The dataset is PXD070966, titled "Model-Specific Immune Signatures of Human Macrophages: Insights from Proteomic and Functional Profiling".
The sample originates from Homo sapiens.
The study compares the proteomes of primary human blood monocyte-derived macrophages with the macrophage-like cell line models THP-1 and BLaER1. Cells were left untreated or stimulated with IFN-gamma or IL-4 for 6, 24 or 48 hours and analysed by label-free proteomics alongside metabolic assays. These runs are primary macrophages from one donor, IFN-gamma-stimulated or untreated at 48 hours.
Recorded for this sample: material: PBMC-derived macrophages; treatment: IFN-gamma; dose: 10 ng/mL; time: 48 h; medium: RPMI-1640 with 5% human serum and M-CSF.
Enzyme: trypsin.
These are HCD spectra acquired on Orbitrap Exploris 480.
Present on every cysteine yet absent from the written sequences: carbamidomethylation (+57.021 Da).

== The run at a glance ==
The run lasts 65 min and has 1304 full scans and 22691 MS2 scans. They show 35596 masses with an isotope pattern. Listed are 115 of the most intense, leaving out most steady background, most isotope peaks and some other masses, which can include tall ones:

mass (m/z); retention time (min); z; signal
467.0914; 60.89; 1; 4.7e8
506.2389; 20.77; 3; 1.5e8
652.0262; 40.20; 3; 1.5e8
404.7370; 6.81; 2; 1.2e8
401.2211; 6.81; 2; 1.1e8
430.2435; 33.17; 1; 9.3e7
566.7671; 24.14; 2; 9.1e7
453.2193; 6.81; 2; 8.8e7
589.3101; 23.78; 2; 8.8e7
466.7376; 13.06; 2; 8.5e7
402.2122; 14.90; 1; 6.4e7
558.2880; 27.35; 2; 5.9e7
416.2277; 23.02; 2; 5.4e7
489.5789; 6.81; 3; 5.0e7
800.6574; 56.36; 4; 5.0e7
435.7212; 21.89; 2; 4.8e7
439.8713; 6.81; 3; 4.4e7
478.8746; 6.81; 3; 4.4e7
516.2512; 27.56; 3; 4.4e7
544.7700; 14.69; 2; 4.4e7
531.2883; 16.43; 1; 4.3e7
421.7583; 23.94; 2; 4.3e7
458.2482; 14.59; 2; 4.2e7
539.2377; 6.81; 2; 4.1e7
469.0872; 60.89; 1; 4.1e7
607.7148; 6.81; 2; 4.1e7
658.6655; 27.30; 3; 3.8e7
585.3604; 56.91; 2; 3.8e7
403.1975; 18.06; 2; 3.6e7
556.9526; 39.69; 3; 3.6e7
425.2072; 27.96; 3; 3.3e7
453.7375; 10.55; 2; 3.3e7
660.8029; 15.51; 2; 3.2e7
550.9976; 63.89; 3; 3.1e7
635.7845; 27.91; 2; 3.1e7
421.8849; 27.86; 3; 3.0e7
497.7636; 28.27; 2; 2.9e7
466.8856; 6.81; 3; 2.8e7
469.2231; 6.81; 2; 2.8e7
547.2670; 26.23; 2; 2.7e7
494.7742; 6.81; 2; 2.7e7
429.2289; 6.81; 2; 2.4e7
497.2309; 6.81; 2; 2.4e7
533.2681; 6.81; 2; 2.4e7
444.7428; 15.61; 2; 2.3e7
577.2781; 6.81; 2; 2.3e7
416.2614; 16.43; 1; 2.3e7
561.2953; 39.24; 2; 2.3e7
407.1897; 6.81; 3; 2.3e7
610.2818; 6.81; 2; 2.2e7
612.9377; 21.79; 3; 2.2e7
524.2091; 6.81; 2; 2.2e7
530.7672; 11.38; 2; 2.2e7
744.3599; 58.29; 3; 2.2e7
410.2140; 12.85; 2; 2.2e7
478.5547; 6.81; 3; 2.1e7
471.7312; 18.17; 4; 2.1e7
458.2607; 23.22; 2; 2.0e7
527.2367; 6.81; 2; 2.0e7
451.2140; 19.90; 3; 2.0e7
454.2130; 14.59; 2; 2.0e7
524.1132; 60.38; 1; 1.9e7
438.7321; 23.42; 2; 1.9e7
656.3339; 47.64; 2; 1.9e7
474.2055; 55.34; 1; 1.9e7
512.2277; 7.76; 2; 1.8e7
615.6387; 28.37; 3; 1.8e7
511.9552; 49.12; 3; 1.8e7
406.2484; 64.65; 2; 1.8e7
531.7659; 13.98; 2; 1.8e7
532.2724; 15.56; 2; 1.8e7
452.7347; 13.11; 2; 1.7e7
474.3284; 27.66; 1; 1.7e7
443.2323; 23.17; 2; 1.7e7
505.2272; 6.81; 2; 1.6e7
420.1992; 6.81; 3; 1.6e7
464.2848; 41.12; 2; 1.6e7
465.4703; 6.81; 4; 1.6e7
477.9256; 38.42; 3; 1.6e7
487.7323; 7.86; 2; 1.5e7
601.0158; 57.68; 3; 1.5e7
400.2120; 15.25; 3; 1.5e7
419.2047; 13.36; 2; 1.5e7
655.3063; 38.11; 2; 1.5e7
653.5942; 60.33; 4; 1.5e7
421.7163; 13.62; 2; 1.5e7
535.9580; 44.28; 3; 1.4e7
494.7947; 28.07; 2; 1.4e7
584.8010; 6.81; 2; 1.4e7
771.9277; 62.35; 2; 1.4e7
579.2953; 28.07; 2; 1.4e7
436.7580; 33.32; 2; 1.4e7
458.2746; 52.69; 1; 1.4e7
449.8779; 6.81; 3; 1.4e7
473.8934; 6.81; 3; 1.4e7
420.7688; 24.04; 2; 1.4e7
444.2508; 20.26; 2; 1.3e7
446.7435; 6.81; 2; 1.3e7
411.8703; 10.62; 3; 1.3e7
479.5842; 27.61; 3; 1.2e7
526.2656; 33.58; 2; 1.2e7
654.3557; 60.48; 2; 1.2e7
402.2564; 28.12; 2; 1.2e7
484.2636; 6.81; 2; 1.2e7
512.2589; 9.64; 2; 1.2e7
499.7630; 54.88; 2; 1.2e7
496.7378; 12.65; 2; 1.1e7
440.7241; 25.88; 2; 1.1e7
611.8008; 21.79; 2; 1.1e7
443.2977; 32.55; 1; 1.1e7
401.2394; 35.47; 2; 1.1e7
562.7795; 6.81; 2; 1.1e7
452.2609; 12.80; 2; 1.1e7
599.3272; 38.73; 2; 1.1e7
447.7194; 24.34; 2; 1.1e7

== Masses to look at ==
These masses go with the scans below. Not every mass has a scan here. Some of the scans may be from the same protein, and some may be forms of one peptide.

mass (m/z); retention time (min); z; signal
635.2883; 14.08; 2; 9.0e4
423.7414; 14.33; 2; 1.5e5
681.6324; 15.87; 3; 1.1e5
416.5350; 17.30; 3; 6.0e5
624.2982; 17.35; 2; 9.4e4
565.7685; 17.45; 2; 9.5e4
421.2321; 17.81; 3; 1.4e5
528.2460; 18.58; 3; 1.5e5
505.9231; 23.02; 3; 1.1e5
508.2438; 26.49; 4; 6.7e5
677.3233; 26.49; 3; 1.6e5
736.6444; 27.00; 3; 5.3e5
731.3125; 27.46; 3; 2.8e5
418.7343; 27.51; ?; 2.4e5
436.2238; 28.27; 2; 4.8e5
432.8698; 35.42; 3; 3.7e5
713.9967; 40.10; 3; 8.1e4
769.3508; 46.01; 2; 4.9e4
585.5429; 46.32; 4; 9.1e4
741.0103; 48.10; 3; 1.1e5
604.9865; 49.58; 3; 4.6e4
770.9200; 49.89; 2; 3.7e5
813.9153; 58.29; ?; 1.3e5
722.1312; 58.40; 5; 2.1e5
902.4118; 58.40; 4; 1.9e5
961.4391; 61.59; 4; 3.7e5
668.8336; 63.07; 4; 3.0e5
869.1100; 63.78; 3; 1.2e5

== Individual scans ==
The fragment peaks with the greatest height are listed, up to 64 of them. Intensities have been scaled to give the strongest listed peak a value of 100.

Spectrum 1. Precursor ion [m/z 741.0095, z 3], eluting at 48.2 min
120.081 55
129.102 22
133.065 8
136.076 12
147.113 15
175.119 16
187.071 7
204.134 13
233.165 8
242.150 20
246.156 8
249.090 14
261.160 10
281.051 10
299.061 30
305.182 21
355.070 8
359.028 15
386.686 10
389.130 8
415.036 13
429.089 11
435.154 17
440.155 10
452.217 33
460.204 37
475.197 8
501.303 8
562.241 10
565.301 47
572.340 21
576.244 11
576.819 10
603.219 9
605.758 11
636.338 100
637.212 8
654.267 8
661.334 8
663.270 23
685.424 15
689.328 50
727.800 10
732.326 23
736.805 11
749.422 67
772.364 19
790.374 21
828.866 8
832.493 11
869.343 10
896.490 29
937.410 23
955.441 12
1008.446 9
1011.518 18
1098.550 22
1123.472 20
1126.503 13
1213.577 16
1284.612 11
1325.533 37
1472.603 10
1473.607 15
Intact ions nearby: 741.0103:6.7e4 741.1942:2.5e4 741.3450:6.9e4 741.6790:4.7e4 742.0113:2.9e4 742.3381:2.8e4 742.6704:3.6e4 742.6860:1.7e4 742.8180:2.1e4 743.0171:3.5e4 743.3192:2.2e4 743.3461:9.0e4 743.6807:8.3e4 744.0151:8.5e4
Shortlist:
* KADCTITM[Oxidation]ADSDFLALM[Oxidation]TGK, 99%
Source protein: Sterol carrier protein 2 (SCP2, P22307)
Assigned peaks: 120.081 = imm. F; 129.102 = y1-H2O; 147.113 = y1; 187.071 = int AD; 204.134 = y2; 233.165 = int FL-CO; 249.090 = int TM[Oxidation]; 261.160 = int FL; 305.182 = y3; 386.686 = b7-H2O++; 389.130 = int ADSD; 435.154 = int TM[Oxidation]AD; 452.217 = y4; 460.204 = b8-H2O++; 475.197 = b4; 501.303 = y5-CH4SO; 562.241 = b10++; 565.301 = y5; 572.340 = y6-CH4SO; 576.244 = b5; 605.758 = b11++; 636.338 = y6; 654.267 = b12-H2O++; 661.334 = a6; 663.270 = b12++; 685.424 = y7-CH4SO; 689.328 = b6; 727.800 = b13-H2O++; 736.805 = b13++; 749.422 = y7; 772.364 = b7-H2O; 790.374 = b7; 828.866 = b15++; 832.493 = y8-CH4SO; 896.490 = y8; 937.410 = b8; 1008.446 = b9; 1011.518 = y9; 1098.550 = y10; 1123.472 = b10; 1213.577 = y11; 1284.612 = y12; 1325.533 = b12; 1472.603 = b13; 1473.607 = b13 13C

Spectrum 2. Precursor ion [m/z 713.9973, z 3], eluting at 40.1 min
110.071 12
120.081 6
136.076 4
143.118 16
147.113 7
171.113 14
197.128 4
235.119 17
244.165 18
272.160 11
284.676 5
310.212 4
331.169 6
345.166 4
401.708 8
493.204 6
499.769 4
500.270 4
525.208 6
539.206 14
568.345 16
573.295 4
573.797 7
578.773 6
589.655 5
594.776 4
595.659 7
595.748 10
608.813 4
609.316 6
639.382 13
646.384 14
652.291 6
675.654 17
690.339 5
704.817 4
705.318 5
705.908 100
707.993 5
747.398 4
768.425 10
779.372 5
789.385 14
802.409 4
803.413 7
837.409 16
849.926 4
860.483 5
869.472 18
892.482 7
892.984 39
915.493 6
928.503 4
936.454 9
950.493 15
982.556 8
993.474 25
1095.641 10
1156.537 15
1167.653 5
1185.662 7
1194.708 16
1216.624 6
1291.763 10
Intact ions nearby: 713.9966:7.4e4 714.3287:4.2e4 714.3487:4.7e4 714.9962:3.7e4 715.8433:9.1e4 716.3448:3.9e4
Shortlist:
* DPDDHTVCHLLFANQTEK, 90%
Source protein: NADH-cytochrome b5 reductase 3 (CYB5R3, P00387)
Assigned peaks: 110.071 = imm. H; 120.081 = imm. F; 147.113 = y1; 539.206 = b9++; 595.748 = b10++; 652.291 = b11++; 675.654 = y17+++; 690.339 = y6; 707.993 = precursor-H2O+++; 837.409 = y7; 950.493 = y8

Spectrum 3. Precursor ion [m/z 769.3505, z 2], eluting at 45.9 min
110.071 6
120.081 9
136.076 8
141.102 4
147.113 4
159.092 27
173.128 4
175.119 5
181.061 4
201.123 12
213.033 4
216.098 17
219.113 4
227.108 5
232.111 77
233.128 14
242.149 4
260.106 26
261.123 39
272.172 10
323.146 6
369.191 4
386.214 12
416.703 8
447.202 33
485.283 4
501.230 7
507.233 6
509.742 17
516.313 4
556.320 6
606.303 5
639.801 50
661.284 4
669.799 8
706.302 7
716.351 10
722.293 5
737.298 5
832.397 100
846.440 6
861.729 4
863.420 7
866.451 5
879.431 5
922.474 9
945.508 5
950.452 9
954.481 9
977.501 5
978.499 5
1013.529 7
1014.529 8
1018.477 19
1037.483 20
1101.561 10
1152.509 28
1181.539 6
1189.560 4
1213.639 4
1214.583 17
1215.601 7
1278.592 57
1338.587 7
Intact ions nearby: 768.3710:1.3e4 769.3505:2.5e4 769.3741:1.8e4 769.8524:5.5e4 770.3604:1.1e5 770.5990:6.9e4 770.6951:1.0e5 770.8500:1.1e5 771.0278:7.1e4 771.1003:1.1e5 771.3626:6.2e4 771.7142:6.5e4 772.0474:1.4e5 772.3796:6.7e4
Shortlist:
* CVPYWPEVGM[Oxidation]QR, 99%
Source protein: Tyrosine-protein phosphatase non-receptor type 6 (PTPN6, P29350)
Assigned peaks: 136.076 = imm. Y; 159.092 = imm. W; 175.119 = y1; 232.111 = a2; 233.128 = int PY-CO; 260.106 = b2; 261.123 = int PY; 386.214 = y3-CH4SO; 416.703 = y7++; 447.202 = int PYW; 501.230 = y8-NH3++; 507.233 = y4; 509.742 = y8++; 606.303 = y5; 639.801 = y10++; 706.302 = b5; 832.397 = y7; 954.481 = y8-CH4SO; 1018.477 = y8; 1181.539 = y9; 1278.592 = y10

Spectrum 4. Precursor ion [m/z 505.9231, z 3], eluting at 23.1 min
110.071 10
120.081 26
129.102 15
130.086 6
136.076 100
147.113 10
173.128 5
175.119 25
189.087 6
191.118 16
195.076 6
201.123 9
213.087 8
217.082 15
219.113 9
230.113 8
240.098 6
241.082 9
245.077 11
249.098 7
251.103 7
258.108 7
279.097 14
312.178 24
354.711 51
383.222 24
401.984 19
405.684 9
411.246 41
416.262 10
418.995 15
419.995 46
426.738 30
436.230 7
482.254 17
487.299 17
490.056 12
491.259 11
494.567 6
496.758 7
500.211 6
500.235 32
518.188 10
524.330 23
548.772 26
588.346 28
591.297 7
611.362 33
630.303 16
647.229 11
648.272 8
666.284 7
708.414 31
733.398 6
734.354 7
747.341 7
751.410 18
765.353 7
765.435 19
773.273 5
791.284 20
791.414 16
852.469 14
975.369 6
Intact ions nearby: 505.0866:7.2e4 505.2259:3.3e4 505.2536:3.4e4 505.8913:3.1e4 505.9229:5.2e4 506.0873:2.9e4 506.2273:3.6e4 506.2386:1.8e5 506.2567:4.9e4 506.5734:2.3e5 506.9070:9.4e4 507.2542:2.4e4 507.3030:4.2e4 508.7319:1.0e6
Shortlist:
* QHPSESVYTALQR, 99%
Source protein: NFAT activation molecule 1 (NFAM1, Q8NET5)
Assigned peaks: 110.071 = imm. H; 136.076 = imm. Y; 175.119 = y1; 249.098 = b2-NH3; 416.262 = y3; 487.299 = y4; 500.235 = int PSESV; 588.346 = y5; 648.272 = b6-H2O; 666.284 = b6; 733.398 = y6-H2O; 747.341 = b7-H2O; 751.410 = y6; 765.353 = b7
Likely also present: QEYDESGPSIVHR/3 at m/z 506.24, with 258.108 = b2; 312.178 = y2; 411.246 = y3; 524.330 = y4; 611.362 = y5; 708.414 = y6; 765.435 = y7; 852.469 = y8

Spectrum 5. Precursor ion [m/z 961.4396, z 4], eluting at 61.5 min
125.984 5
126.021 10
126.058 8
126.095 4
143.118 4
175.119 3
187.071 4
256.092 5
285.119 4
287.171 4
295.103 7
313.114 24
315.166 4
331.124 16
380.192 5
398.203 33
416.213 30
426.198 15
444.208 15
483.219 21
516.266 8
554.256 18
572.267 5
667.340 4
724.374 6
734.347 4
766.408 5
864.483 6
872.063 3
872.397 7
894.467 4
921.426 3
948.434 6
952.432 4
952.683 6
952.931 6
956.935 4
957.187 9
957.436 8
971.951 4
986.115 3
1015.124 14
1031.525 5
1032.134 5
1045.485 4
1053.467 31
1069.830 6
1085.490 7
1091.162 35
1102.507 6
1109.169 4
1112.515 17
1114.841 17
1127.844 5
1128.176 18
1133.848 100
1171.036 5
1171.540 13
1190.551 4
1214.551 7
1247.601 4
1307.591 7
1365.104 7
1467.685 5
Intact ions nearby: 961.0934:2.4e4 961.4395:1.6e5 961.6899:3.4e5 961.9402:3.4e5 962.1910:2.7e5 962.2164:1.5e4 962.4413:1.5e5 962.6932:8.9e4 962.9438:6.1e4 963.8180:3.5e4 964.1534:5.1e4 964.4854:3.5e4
Shortlist:
* EGSGIGAIDSNLDWSHNFTNM[Oxidation]LGYTDHQFTELTR, 99%
Source protein: Citrate synthase, mitochondrial (CS, O75390)
Assigned peaks: 175.119 = y1; 187.071 = b2; 256.092 = b3-H2O; 313.114 = b4-H2O; 315.166 = int SNL; 331.124 = b4; 416.213 = a5; 426.198 = b5-H2O; 444.208 = b5; 483.219 = b6-H2O; 516.266 = y8++; 554.256 = b7-H2O; 572.267 = b7; 667.340 = b8-H2O; 734.347 = y12++; 766.408 = y6; 872.063 = y21+++; 872.397 = y21+++ 13C; 894.467 = y7; 921.426 = y15++; 956.935 = precursor-H2O++++; 957.187 = precursor-NH3++++; 957.436 = precursor-NH3++++ 13C; 971.951 = y16++; 986.115 = y24+++; 1015.124 = y25+++; 1031.525 = y8; 1045.485 = y17++; 1053.467 = y26+++; 1091.162 = y27+++; 1102.507 = y18++; 1114.841 = y28+++; 1133.848 = y29+++; 1171.036 = y19++; 1171.540 = y30+++; 1190.551 = y31+++; 1214.551 = y20++; 1247.601 = y10; 1307.591 = y21++; 1365.104 = y22++; 1467.685 = y12

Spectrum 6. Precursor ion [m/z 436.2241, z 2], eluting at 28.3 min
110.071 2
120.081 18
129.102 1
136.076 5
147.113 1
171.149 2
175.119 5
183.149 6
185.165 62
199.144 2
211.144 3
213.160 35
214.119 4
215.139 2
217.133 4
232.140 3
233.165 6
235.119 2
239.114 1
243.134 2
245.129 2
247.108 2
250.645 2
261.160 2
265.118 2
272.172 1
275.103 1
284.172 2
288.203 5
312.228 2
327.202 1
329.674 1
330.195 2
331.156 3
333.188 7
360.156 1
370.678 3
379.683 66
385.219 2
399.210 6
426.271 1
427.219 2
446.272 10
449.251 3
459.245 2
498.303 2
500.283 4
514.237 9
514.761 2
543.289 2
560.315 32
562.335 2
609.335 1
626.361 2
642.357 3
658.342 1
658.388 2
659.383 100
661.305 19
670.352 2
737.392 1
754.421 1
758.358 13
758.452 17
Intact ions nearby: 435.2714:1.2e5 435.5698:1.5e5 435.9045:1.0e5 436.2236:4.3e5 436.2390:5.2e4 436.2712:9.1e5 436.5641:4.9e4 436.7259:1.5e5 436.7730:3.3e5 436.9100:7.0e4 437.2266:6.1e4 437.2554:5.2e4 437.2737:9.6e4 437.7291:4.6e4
Shortlist:
* LPFDHSR, 98%
Source protein: Tyrosine-protein phosphatase non-receptor type 6 (PTPN6, P29350) (or a close relative)
Assigned peaks: 110.071 = imm. H; 120.081 = imm. F; 175.119 = y1; 183.149 = a2; 211.144 = b2; 331.156 = y5++; 360.156 = int PFD; 370.678 = y6-H2O++; 379.683 = y6++; 399.210 = y3; 427.219 = precursor-H2O++; 514.237 = y4; 661.305 = y5; 758.358 = y6

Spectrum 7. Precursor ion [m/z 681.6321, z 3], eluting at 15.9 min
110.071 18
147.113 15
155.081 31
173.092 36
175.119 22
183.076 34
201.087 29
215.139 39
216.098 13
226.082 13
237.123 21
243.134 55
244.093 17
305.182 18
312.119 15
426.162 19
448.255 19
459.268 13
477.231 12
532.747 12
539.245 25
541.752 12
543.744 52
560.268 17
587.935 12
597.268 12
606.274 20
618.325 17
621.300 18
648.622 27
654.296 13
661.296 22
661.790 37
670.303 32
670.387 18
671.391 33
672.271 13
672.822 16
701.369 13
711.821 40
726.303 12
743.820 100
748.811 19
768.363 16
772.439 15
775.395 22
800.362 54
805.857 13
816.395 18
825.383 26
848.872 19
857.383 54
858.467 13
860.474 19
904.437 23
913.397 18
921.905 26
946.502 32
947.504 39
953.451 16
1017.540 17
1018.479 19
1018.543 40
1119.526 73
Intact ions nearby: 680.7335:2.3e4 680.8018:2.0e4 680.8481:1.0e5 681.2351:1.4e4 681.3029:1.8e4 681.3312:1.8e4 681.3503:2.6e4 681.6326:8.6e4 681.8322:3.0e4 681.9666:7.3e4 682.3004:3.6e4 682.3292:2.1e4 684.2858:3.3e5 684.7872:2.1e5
Shortlist:
* EAENLM[Oxidation]QEEHDNQANVR, 99%
Source protein: Antiviral innate immune response effector IFIT1 (IFIT1, P09914)
Assigned peaks: 110.071 = imm. H; 173.092 = a2; 175.119 = y1; 183.076 = b2-H2O; 201.087 = b2; 216.098 = int EN-CO; 226.082 = int EN-H2O; 244.093 = int EN; 312.119 = b3-H2O; 426.162 = b4-H2O; 459.268 = y4; 477.231 = y8++; 532.747 = y9-H2O++; 539.245 = b5-H2O; 541.752 = y9++; 597.268 = y10-H2O++; 606.274 = y10++; 661.296 = y11-H2O++; 661.790 = y11-NH3++; 670.303 = y11++; 701.369 = y6; 711.821 = y12-CH4SO++; 743.820 = y12++; 768.363 = y13-CH4SO++; 800.362 = y13++; 816.395 = y7; 825.383 = y14-CH4SO++; 848.872 = y14-NH3++; 857.383 = y14++; 913.397 = y15-NH3++; 921.905 = y15++; 953.451 = y8
Likely also present: IETNENNLESAK/2 at m/z 681.33, with 147.113 = y1; 243.134 = b2; 305.182 = y3; 775.395 = y7; 904.437 = y8; 1018.479 = y9; 1119.526 = y10

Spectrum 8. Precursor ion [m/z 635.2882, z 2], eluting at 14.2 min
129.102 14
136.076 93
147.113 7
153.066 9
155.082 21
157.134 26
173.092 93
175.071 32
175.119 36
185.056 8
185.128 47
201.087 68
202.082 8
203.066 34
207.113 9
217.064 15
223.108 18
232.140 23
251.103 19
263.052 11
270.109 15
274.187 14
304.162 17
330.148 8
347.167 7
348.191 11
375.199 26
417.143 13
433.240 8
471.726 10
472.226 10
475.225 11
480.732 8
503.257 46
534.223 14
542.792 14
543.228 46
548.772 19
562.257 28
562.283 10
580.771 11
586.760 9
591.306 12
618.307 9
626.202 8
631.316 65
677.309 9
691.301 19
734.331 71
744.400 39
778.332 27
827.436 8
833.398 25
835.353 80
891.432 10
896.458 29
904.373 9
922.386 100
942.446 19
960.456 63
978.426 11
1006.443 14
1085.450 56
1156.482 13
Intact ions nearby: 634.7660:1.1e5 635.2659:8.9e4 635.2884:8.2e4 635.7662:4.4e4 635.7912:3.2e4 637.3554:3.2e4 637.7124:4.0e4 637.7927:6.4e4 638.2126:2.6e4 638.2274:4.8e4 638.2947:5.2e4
Shortlist:
* LAYSGSESGADGR, 99%
Source protein: Uncharacterized protein KIAA0930 (KIAA0930, Q6ICG6)
Assigned peaks: 136.076 = imm. Y; 157.134 = a2; 175.119 = y1; 185.128 = b2; 232.140 = y2; 347.167 = y3; 348.191 = b3; 475.225 = y5; 534.223 = y11-H2O++; 543.228 = y11++; 562.257 = y6; 691.301 = y7; 778.332 = y8; 835.353 = y9; 904.373 = y10-H2O; 922.386 = y10; 1085.450 = y11; 1156.482 = y12

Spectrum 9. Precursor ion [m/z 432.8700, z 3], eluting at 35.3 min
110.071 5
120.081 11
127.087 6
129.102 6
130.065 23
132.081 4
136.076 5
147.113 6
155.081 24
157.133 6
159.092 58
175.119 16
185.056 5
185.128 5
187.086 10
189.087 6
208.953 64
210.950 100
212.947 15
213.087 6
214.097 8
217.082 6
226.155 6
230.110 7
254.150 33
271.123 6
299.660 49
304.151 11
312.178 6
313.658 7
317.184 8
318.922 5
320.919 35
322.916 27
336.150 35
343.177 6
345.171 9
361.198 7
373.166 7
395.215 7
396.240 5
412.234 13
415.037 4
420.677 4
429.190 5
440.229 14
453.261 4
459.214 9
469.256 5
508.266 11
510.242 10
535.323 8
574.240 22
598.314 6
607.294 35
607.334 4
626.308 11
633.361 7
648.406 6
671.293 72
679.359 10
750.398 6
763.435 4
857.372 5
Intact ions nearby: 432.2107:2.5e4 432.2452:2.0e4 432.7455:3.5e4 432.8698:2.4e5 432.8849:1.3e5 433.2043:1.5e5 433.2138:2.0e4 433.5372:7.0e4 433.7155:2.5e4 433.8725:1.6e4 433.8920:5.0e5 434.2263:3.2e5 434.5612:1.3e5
Shortlist:
* PGVWWPDM[Oxidation]HR, 98%
Source protein: Xaa-Pro dipeptidase (PEPD, P12955)
Assigned peaks: 110.071 = imm. H; 127.087 = a2; 155.081 = b2; 159.092 = imm. W; 175.119 = y1; 226.155 = a3; 230.110 = y3++; 254.150 = b3; 304.151 = y5-CH4SO++; 312.178 = y2; 336.150 = y5++; 343.177 = int GVW; 395.215 = y3-CH4SO; 412.234 = a4; 420.677 = y6-NH3++; 429.190 = y6++; 440.229 = b4; 459.214 = y3; 510.242 = y4-CH4SO; 574.240 = y4; 598.314 = a5; 607.294 = y5-CH4SO; 626.308 = b5; 671.293 = y5; 857.372 = y6

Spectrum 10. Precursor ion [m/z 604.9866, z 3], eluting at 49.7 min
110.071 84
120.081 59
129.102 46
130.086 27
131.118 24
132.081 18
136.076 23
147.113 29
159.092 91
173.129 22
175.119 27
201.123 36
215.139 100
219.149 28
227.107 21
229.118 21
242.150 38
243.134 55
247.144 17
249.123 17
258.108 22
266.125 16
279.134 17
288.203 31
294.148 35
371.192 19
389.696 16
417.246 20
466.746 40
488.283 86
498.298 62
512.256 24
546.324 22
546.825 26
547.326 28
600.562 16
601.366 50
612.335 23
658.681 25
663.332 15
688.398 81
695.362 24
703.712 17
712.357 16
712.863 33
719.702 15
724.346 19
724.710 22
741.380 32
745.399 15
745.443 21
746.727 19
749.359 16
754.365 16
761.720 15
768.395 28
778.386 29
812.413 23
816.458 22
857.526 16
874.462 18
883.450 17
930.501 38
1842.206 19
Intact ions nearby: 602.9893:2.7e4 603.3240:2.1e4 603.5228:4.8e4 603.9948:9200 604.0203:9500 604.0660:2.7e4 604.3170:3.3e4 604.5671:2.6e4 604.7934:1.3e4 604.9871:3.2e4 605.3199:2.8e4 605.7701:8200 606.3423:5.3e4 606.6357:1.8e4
Shortlist:
* LQQELEAANQSLAELR, 99%
Source protein: GRIP1-associated protein 1 (GRIPAP1, Q4V328)
Assigned peaks: 175.119 = y1; 242.150 = b2; 288.203 = y2; 371.192 = int QEL; 417.246 = y3; 488.283 = y4; 601.366 = y5; 612.335 = b5; 688.398 = y6; 724.346 = b6-NH3; 741.380 = b6; 812.413 = b7; 816.458 = y7; 883.450 = b8; 930.501 = y8

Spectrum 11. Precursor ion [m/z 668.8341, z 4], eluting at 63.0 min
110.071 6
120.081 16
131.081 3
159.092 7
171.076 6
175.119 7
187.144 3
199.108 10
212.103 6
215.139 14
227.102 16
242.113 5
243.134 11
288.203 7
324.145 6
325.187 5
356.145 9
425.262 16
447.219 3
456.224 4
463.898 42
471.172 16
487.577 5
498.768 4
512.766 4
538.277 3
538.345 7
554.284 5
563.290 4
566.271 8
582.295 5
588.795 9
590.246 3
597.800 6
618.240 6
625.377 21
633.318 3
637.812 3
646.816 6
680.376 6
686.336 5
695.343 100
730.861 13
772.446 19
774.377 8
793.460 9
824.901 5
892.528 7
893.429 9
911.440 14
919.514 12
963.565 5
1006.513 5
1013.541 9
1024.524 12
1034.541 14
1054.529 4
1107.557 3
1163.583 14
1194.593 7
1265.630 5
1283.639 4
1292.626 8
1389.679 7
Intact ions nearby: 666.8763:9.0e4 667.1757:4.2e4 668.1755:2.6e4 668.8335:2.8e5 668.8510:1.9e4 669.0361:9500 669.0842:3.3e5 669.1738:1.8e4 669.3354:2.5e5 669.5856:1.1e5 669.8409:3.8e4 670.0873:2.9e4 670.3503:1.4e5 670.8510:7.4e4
Shortlist:
* LEWHPFTLTSAPEEDFFSIHIR, 99%
Source protein: NADPH oxidase 2 (CYBB, P04839) (or a close relative)
Assigned peaks: 110.071 = imm. H; 120.081 = imm. F; 159.092 = imm. W; 175.119 = y1; 199.108 = int PE-CO; 215.139 = a2; 227.102 = int PE; 243.134 = b2; 288.203 = y2; 324.145 = int WH; 356.145 = int PEE; 425.262 = y3; 447.219 = b7-H2O++; 456.224 = b7++; 463.898 = y11+++; 471.172 = int PEED; 487.577 = y12+++; 512.766 = b8++; 538.277 = a4; 538.345 = y4; 554.284 = b9-H2O++; 563.290 = b9++; 566.271 = b4; 582.295 = y9++; 597.800 = b10-H2O++; 618.240 = int PEEDF; 625.377 = y5; 633.318 = b11-H2O++; 637.812 = y10-H2O++; 646.816 = y10++; 686.336 = y11-H2O++; 695.343 = y11++; 730.861 = y12++; 772.446 = y6; 774.377 = y13++; 824.901 = y14++; 893.429 = b7-H2O; 911.440 = b7; 919.514 = y7; 1006.513 = b8-H2O; 1024.524 = b8; 1034.541 = y8; 1107.557 = b9-H2O; 1163.583 = y9; 1194.593 = b10-H2O; 1265.630 = b11-H2O; 1283.639 = b11; 1292.626 = y10; 1389.679 = y11

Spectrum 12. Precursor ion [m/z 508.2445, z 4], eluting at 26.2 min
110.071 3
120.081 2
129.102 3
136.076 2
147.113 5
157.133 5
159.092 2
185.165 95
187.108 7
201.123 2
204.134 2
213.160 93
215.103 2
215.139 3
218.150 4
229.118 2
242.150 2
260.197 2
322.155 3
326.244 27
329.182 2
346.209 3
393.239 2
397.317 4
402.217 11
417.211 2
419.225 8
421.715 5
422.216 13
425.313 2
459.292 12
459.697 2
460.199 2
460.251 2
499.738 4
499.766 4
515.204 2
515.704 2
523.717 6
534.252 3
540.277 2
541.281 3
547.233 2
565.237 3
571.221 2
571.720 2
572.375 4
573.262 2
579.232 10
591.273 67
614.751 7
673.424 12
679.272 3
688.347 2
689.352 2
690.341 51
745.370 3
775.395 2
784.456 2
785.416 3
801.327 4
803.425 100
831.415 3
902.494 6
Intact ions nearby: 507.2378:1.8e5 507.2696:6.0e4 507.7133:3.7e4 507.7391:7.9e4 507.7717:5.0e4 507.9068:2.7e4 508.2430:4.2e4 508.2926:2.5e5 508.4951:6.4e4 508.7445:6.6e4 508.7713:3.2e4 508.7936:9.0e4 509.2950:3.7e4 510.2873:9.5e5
Shortlist:
* WYHGHM[Oxidation]SGGQAETLLQAK, 90%
Source protein: Tyrosine-protein phosphatase non-receptor type 6 (PTPN6, P29350)
Assigned peaks: 110.071 = imm. H; 129.102 = y1-H2O; 136.076 = imm. Y; 147.113 = y1; 159.092 = imm. W; 201.123 = y2-NH3; 218.150 = y2; 322.155 = a2; 329.182 = y3-NH3; 346.209 = y3; 459.292 = y4; 515.204 = b9++; 515.704 = b9++ 13C; 572.375 = y5; 579.232 = b10++; 614.751 = b11++; 673.424 = y6; 679.272 = b12++; 784.456 = y7-H2O

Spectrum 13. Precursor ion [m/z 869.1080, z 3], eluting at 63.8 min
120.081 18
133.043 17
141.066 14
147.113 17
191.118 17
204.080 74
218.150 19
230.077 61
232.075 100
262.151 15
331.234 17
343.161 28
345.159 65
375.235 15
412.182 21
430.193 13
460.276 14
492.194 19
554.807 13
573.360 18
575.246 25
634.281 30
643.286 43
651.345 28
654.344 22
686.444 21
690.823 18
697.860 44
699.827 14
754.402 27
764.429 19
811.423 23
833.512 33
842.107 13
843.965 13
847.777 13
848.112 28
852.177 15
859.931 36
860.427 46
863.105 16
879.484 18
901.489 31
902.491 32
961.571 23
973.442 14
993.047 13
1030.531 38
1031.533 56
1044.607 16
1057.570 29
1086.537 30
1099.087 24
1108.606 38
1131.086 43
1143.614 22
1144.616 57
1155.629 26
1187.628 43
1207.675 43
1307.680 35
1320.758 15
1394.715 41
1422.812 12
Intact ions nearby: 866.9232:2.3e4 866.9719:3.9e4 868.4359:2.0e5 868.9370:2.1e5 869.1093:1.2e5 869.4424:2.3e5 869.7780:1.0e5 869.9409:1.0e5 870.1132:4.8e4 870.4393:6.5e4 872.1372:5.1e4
Shortlist:
* CALM[Oxidation]EQVAHQTIVM[Oxidation]QFILELAK, 99%
Source protein: Hsp90 co-chaperone Cdc37 (CDC37, Q16543)
Assigned peaks: 120.081 = imm. F; 133.043 = a1; 147.113 = y1; 204.080 = a2; 218.150 = y2; 232.075 = b2; 331.234 = y3; 345.159 = b3; 460.276 = y4; 492.194 = b4; 554.807 = y9++; 573.360 = y5; 634.281 = b11-H2O++; 643.286 = b11++; 686.444 = y6; 690.823 = b12-H2O++; 699.827 = b12++; 833.512 = y7; 843.965 = y14++; 847.777 = precursor-CH4SO+++; 848.112 = precursor-CH4SO+++ 13C; 863.105 = precursor-H2O+++; 879.484 = y15++; 961.571 = y8; 993.047 = y17++; 1044.607 = y9-CH4SO; 1057.570 = y18++; 1099.087 = y19-CH4SO++; 1108.606 = y9; 1131.086 = y19++; 1155.629 = y20-CH4SO++; 1187.628 = y20++; 1207.675 = y10; 1320.758 = y11

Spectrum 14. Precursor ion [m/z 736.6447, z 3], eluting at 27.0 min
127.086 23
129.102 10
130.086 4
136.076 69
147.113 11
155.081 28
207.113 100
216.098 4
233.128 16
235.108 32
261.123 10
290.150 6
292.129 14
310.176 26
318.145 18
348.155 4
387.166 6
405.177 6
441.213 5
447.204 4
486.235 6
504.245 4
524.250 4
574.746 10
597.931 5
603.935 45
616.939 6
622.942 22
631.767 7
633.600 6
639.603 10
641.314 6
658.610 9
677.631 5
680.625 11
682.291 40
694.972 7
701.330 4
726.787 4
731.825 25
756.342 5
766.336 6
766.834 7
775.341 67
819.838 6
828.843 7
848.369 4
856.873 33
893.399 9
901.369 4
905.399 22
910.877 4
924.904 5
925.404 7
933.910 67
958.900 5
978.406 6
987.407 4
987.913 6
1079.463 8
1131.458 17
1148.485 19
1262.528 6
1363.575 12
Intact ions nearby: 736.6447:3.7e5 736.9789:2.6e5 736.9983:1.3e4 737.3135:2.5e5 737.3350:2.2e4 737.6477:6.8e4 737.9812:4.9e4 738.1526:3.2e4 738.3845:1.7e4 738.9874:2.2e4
Shortlist:
* AYGP[Oxidation]YSVTNCGEHDTTEYK, 65%
Source protein: Tyrosine-protein phosphatase non-receptor type 6 (PTPN6, P29350), if the peptide is right
Assigned peaks: 129.102 = y1-H2O; 130.086 = y1-NH3; 136.076 = imm. Y; 147.113 = y1; 207.113 = a2; 235.108 = b2; 292.129 = b3; 310.176 = y2; 387.166 = b4-H2O; 405.177 = b4; 447.204 = y7++; 639.603 = y16+++; 641.314 = y5; 658.610 = y17+++; 756.342 = y6; 893.399 = y7; 958.900 = y16++; 978.406 = y17-H2O++; 987.407 = y17++; 987.913 = y17++ 13C; 1079.463 = y9

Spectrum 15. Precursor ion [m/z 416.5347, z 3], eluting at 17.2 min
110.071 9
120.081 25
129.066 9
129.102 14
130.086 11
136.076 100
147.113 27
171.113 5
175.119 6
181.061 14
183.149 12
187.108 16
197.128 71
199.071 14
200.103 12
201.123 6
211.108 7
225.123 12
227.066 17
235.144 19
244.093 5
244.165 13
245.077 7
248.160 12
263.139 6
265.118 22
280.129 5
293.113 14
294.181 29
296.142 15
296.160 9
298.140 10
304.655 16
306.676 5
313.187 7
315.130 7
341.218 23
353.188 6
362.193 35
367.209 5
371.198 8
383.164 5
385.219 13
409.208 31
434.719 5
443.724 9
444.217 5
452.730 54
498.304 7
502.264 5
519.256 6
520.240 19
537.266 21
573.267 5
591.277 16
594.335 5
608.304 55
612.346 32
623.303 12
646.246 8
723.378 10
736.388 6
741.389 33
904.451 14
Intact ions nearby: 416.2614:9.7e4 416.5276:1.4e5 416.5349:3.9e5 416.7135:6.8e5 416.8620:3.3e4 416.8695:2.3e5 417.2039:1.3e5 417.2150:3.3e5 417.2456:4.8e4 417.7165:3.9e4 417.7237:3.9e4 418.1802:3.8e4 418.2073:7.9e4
Shortlist:
* EDVYENLHTK, 99%
Source protein: Tyrosine-protein phosphatase non-receptor type 6 (PTPN6, P29350)
Assigned peaks: 110.071 = imm. H; 129.102 = y1-H2O; 130.086 = y1-NH3; 136.076 = imm. Y; 147.113 = y1; 227.066 = b2-H2O; 235.144 = int VY-CO; 244.093 = int EN; 245.077 = b2; 248.160 = y2; 263.139 = int VY; 265.118 = int YE-CO; 293.113 = int YE; 306.676 = y5++; 362.193 = y6-H2O++; 367.209 = y3-H2O; 371.198 = y6++; 385.219 = y3; 443.724 = y7-H2O++; 444.217 = y7-NH3++; 452.730 = y7++; 498.304 = y4; 502.264 = y8++; 520.240 = int YENL; 594.335 = y5-H2O; 612.346 = y5; 723.378 = y6-H2O; 741.389 = y6; 904.451 = y7

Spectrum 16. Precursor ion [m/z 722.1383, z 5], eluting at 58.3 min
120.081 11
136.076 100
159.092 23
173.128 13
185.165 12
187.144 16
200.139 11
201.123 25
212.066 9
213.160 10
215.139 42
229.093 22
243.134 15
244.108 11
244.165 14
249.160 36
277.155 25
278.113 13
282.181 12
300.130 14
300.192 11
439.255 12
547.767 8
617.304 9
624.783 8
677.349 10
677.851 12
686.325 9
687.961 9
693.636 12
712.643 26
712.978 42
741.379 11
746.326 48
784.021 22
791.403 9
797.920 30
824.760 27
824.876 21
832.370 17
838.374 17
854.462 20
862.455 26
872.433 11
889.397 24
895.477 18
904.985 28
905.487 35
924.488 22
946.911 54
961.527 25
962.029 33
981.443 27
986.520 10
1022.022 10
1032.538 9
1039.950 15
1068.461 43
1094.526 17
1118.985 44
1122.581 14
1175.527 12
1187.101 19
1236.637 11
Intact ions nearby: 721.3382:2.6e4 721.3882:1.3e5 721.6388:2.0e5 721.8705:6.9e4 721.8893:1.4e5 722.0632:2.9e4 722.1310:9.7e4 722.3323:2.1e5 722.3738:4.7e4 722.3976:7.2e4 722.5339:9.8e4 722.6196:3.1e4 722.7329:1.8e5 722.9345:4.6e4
Shortlist:
* NNAGFLSYNIYLTGWDESQANHFAVHHDEEK, 90%
Source protein: NADPH oxidase 2 (CYBB, P04839)
Assigned peaks: 120.081 = imm. F; 136.076 = imm. Y; 159.092 = imm. W; 173.128 = int LS-CO; 187.144 = int LT-CO; 201.123 = int LS; 212.066 = b2-NH3; 215.139 = int LT; 229.093 = b2; 244.108 = int GW; 249.160 = int IY-CO; 277.155 = int IY; 278.113 = int YN; 300.130 = b3; 617.304 = b6; 686.325 = b7-H2O; 693.636 = y17+++; 712.643 = y18+++; 712.978 = y18+++ 13C; 746.326 = y19+++; 784.021 = y20+++; 824.876 = y14++; 838.374 = y21+++; 889.397 = y15++; 946.911 = y16++; 981.443 = b9; 1039.950 = y17++; 1068.461 = y18++; 1094.526 = b10; 1118.985 = y19++; 1175.527 = y20++

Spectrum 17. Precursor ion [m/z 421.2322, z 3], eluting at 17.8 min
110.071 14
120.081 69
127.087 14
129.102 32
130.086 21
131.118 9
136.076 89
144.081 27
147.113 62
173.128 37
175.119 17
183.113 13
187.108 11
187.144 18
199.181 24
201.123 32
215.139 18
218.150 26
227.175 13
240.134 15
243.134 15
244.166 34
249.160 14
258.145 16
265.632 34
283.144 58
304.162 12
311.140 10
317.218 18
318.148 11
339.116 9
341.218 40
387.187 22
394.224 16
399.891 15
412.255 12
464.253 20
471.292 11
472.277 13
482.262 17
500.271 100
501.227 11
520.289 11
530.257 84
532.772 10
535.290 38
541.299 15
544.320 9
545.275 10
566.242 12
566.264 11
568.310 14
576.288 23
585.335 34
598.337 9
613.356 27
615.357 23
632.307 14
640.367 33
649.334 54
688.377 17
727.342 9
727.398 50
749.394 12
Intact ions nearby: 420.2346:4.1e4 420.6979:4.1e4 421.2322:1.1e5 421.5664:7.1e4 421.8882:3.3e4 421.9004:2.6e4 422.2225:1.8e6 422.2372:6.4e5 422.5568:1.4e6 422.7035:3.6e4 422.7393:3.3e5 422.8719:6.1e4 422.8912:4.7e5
Shortlist:
* KEELLNAM[Oxidation]VAK, 99%
Source protein: Coronin-7 (CORO7, P57737)
Assigned peaks: 129.102 = y1-H2O; 130.086 = y1-NH3; 147.113 = y1; 201.123 = y2-NH3; 218.150 = y2; 240.134 = b2-H2O; 258.145 = b2; 317.218 = y3; 318.148 = int AM[Oxidation]V; 387.187 = b3; 464.253 = y4; 471.292 = y5-CH4SO; 472.277 = a4; 482.262 = b4-H2O; 500.271 = b4; 535.290 = y5; 585.335 = y6-CH4SO; 613.356 = b5; 632.307 = y6-NH3; 649.334 = y6; 727.398 = b6
Likely also present: LSVEAPPK/2 at m/z 420.74, with 244.166 = y2; 341.218 = y3; 412.255 = y4; 541.299 = y5; 640.367 = y6

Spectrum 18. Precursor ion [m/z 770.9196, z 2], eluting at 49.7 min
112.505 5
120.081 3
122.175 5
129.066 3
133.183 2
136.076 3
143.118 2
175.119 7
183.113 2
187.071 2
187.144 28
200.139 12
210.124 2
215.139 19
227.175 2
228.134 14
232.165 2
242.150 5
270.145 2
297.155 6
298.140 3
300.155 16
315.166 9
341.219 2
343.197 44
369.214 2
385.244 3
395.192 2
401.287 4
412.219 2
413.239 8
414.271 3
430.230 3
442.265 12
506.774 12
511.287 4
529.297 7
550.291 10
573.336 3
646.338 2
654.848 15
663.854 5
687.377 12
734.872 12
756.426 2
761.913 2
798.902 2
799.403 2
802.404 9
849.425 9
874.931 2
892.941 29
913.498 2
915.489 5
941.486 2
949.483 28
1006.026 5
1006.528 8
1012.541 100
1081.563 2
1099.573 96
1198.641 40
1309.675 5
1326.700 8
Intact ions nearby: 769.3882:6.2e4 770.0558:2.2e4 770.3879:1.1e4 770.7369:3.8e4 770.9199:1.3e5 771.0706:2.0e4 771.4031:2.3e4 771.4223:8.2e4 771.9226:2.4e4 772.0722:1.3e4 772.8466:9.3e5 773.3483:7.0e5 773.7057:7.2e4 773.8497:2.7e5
Shortlist:
* TLQVSPLDNGDLIR, 99%
Source protein: Tyrosine-protein phosphatase non-receptor type 6 (PTPN6, P29350)
Assigned peaks: 175.119 = y1; 187.144 = a2; 200.139 = int QV-CO; 215.139 = b2; 227.175 = int LI; 228.134 = int QV; 242.150 = int LQ; 297.155 = int QVS-H2O; 315.166 = int QVS; 341.219 = int LQV; 343.197 = b3; 401.287 = y3; 412.219 = int QVSP; 414.271 = a4; 442.265 = b4; 506.774 = y9++; 511.287 = b5-H2O; 529.297 = b5; 550.291 = y10++; 573.336 = y5; 654.848 = y12-H2O++; 663.854 = y12++; 687.377 = y6; 761.913 = precursor-H2O++; 802.404 = y7; 915.489 = y8; 1012.541 = y9; 1081.563 = y10-H2O; 1099.573 = y10; 1198.641 = y11; 1309.675 = y12-NH3; 1326.700 = y12

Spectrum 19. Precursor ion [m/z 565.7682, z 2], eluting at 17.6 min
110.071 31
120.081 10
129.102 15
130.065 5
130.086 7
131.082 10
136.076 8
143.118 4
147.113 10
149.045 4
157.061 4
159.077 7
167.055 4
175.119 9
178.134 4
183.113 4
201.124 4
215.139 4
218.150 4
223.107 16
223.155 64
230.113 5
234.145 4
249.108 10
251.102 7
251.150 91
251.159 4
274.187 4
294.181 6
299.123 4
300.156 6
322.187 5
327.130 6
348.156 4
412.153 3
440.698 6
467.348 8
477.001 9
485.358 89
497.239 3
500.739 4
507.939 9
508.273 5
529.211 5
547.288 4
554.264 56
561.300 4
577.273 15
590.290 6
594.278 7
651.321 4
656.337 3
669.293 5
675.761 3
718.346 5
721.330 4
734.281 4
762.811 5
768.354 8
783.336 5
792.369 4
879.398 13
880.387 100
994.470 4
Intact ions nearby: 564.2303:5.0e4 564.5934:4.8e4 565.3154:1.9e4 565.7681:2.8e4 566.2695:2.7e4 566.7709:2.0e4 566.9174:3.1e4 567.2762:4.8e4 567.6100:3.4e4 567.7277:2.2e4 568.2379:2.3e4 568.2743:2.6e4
Shortlist:
* HLPNDPM[Dioxidation]FK, 90%
Source protein: Citrate synthase, mitochondrial (CS, O75390)
Assigned peaks: 110.071 = imm. H; 120.081 = imm. F; 129.102 = y1-H2O; 130.086 = y1-NH3; 147.113 = y1; 223.155 = a2; 251.150 = b2; 294.181 = y2; 327.130 = int PND; 440.698 = y7++; 497.239 = y8++; 554.264 = y4; 577.273 = b5; 669.293 = y5; 734.281 = int PNDPM[Dioxidation]F; 783.336 = y6; 880.387 = y7

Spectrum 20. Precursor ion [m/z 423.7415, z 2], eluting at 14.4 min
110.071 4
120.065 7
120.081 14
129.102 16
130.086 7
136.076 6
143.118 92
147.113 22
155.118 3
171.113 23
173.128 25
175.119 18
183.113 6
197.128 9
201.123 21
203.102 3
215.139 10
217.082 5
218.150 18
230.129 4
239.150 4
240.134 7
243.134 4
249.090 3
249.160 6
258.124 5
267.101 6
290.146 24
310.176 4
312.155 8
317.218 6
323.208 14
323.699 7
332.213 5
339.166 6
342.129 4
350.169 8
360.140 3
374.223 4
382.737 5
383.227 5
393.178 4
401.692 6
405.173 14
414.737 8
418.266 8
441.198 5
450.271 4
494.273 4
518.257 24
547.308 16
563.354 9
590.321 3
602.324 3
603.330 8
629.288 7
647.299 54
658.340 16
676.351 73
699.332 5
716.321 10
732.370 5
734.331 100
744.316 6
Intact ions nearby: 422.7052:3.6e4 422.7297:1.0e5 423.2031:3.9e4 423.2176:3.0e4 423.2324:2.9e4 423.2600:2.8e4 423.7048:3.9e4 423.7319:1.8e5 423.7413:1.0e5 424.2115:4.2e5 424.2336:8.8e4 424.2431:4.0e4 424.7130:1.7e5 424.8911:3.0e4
Shortlist:
* QKPILM[Oxidation]T, 75%
Source protein: Uncharacterized protein KIAA0930 (KIAA0930, Q6ICG6), if the peptide is right
Assigned peaks: 120.065 = y1; 203.102 = y2-CH4SO; 239.150 = b2-H2O; 240.134 = b2-NH3; 249.090 = y2-H2O; 267.101 = y2; 414.737 = precursor-H2O++; 450.271 = b4-NH3; 563.354 = b5-NH3; 590.321 = y5
Likely also present: GLEETVAK/2 at m/z 423.73, with 147.113 = y1; 171.113 = b2; 218.150 = y2; 317.218 = y3; 418.266 = y4; 547.308 = y5; 676.351 = y6

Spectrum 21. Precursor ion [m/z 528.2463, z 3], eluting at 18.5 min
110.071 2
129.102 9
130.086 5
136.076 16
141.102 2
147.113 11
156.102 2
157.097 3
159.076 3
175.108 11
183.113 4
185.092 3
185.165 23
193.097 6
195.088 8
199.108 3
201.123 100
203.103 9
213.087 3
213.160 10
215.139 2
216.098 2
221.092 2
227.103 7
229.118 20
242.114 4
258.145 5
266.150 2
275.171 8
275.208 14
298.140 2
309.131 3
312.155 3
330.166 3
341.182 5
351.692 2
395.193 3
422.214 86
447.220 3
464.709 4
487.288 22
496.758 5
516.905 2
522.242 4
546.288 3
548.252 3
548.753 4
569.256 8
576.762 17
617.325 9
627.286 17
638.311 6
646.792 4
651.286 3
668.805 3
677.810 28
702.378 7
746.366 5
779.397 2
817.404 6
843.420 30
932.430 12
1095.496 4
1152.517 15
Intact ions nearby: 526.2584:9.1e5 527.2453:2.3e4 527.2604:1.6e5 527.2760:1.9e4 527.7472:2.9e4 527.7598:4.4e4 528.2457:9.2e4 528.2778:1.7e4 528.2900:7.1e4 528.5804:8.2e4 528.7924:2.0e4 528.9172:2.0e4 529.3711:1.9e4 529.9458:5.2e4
Shortlist:
* DLTTGYDDSQPDKK, 99%
Source protein: Phosphopentomutase (PGM2, Q96G03)
Assigned peaks: 129.102 = y1-H2O; 130.086 = y1-NH3; 136.076 = imm. Y; 147.113 = y1; 159.076 = int TG; 175.108 = int TT-CO; 185.092 = int PD-CO; 193.097 = int GY-CO; 201.123 = a2; 203.103 = int TT; 213.087 = int PD; 215.139 = int LT; 216.098 = int SQ; 221.092 = int GY; 229.118 = b2; 275.208 = y2; 312.155 = b3-H2O; 330.166 = b3; 341.182 = int PDK; 351.692 = y6++; 487.288 = y4; 522.242 = precursor-H2O+++; 548.252 = y9++; 548.753 = y9++ 13C; 576.762 = y10++; 627.286 = y11++; 668.805 = y12-H2O++; 677.810 = y12++; 702.378 = y6; 817.404 = y7; 932.430 = y8; 1095.496 = y9; 1152.517 = y10
Likely also present: LVPEAVGDQK/2 at m/z 528.29, with 213.160 = b2; 275.171 = y2; 447.220 = y4; 546.288 = y5; 617.325 = y6; 746.366 = y7; 843.420 = y8

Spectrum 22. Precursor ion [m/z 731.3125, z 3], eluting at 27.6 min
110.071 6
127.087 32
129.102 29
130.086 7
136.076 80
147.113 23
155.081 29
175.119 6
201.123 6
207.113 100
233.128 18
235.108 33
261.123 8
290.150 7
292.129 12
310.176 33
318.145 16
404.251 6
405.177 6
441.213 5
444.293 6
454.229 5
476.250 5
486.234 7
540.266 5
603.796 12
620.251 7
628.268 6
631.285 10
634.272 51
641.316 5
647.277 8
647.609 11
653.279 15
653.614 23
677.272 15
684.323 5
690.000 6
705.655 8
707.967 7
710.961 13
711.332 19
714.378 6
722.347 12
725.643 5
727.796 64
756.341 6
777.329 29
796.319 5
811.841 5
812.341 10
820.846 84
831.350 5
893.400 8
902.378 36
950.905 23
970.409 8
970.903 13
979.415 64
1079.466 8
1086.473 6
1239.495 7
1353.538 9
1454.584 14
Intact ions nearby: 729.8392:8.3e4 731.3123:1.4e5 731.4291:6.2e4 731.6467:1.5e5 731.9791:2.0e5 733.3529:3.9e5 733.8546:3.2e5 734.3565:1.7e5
Shortlist:
* AYGPYSVTNCGEHDTTEYK, 99%
Source protein: Tyrosine-protein phosphatase non-receptor type 6 (PTPN6, P29350)
Assigned peaks: 110.071 = imm. H; 127.087 = int GP-CO; 129.102 = y1-H2O; 130.086 = y1-NH3; 136.076 = imm. Y; 147.113 = y1; 155.081 = int GP; 201.123 = int VT; 207.113 = a2; 233.128 = int PY-CO; 235.108 = b2; 261.123 = int PY; 292.129 = b3; 310.176 = y2; 318.145 = int YGP; 405.177 = int GPYS; 540.266 = y4; 620.251 = y10++; 634.272 = y16+++; 641.316 = y5; 653.279 = y17+++; 653.614 = y17+++ 13C; 677.272 = y11++; 725.643 = precursor-NH3+++; 727.796 = y12++; 756.341 = y6; 777.329 = y13++; 811.841 = y14-H2O++; 812.341 = y14-H2O++ 13C; 820.846 = y14++; 893.400 = y7; 902.378 = y15++; 950.905 = y16++; 970.409 = y17-H2O++; 970.903 = y17-NH3++; 979.415 = y17++; 1079.466 = y9; 1239.495 = y10; 1353.538 = y11; 1454.584 = y12

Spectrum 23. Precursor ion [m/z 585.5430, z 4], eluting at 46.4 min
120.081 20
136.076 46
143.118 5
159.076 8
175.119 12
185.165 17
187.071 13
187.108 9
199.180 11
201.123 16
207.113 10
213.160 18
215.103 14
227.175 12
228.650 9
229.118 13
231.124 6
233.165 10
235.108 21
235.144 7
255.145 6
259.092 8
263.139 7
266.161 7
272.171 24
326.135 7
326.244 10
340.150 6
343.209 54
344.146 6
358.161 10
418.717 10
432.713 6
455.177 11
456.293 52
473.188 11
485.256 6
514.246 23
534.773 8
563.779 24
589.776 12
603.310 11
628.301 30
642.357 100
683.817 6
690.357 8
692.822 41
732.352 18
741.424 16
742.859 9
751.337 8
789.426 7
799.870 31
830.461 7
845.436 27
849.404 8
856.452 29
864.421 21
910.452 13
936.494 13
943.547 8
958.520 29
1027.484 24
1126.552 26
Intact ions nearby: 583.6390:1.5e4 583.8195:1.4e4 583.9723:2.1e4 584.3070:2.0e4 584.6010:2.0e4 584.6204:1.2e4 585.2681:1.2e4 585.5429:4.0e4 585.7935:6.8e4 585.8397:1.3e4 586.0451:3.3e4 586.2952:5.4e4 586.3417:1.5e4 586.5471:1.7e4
Shortlist:
* KHPDADSLYVEEVDVGEIAPR, 99%
Source protein: Aminoacyl tRNA synthase complex-interacting multifunctional protein 1 (AIMP1, Q12904)
Assigned peaks: 136.076 = imm. Y; 159.076 = int DA-CO; 175.119 = y1; 187.071 = int DA; 187.108 = int VD-CO; 201.123 = int SL; 215.103 = int VD; 228.650 = y4++; 229.118 = int VE; 235.144 = int YV-CO; 255.145 = y2-NH3; 259.092 = int EE; 263.139 = int YV; 266.161 = b2; 272.171 = y2; 326.135 = int EVD-H2O; 340.150 = int VEE-H2O; 343.209 = y3; 344.146 = int EVD; 358.161 = int VEE; 432.713 = b8++; 456.293 = y4; 473.188 = int EEVD; 514.246 = b9++; 563.779 = b10++; 628.301 = b11++; 642.357 = y6; 683.817 = b12-H2O++; 692.822 = b12++; 741.424 = y7; 751.337 = b7; 799.870 = b14++; 849.404 = b15++; 856.452 = y8; 864.421 = b8; 1027.484 = b9; 1126.552 = b10

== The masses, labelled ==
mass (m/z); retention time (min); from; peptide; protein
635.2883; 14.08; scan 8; LAYSGSESGADGR; KIAA0930
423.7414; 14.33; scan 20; QKPILM[Oxidation]T (uncertain); KIAA0930, if the peptide is right
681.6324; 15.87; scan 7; EAENLM[Oxidation]QEEHDNQANVR; IFIT1
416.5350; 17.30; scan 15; EDVYENLHTK; PTPN6
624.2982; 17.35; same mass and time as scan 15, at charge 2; EDVYENLHTK; PTPN6
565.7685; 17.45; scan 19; HLPNDPM[Dioxidation]FK; CS
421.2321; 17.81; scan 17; KEELLNAM[Oxidation]VAK; CORO7
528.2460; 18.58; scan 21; DLTTGYDDSQPDKK; PGM2
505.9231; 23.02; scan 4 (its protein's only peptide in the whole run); QHPSESVYTALQR; NFAM1 (rests on one peptide)
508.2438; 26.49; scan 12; WYHGHM[Oxidation]SGGQAETLLQAK; PTPN6
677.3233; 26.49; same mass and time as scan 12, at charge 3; WYHGHM[Oxidation]SGGQAETLLQAK; PTPN6
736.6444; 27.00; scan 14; AYGP[Oxidation]YSVTNCGEHDTTEYK (uncertain); PTPN6, if the peptide is right
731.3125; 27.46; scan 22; AYGPYSVTNCGEHDTTEYK; PTPN6
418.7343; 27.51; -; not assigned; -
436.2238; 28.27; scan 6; LPFDHSR; PTPN6 (or a close relative)
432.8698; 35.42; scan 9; PGVWWPDM[Oxidation]HR; PEPD
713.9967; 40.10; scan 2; DPDDHTVCHLLFANQTEK; CYB5R3
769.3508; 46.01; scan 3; CVPYWPEVGM[Oxidation]QR; PTPN6
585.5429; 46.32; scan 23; KHPDADSLYVEEVDVGEIAPR; AIMP1
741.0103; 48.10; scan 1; KADCTITM[Oxidation]ADSDFLALM[Oxidation]TGK; SCP2
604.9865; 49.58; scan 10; LQQELEAANQSLAELR; GRIPAP1
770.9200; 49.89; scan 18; TLQVSPLDNGDLIR; PTPN6
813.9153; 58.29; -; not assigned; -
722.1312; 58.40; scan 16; NNAGFLSYNIYLTGWDESQANHFAVHHDEEK; CYBB
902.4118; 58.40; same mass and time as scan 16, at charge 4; NNAGFLSYNIYLTGWDESQANHFAVHHDEEK; CYBB
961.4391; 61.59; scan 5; EGSGIGAIDSNLDWSHNFTNM[Oxidation]LGYTDHQFTELTR; CS
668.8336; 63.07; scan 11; LEWHPFTLTSAPEEDFFSIHIR; CYBB (or a close relative)
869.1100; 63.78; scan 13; CALM[Oxidation]EQVAHQTIVM[Oxidation]QFILELAK; CDC37

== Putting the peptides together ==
- Scans 3, 6, 12, 15, 18 and 22: 6 peptides of Tyrosine-protein phosphatase non-receptor type 6 (PTPN6, P29350). These scans cover residues 110-127, 280-286, 361-391, 394-407 and 561-570 of its 595 residues. 1 of the peptides could also come from a close relative. Scan 14 may belong here too.
- Scans 5 and 19: 2 peptides of Citrate synthase, mitochondrial (CS, O75390). These scans cover residues 223-256 and 367-375 of its 466 residues.
- Scans 11 and 16: 2 peptides of NADPH oxidase 2 (CYBB, P04839). These scans cover residues 335-356 and 469-499 of its 570 residues. 1 of the peptides could also come from a close relative.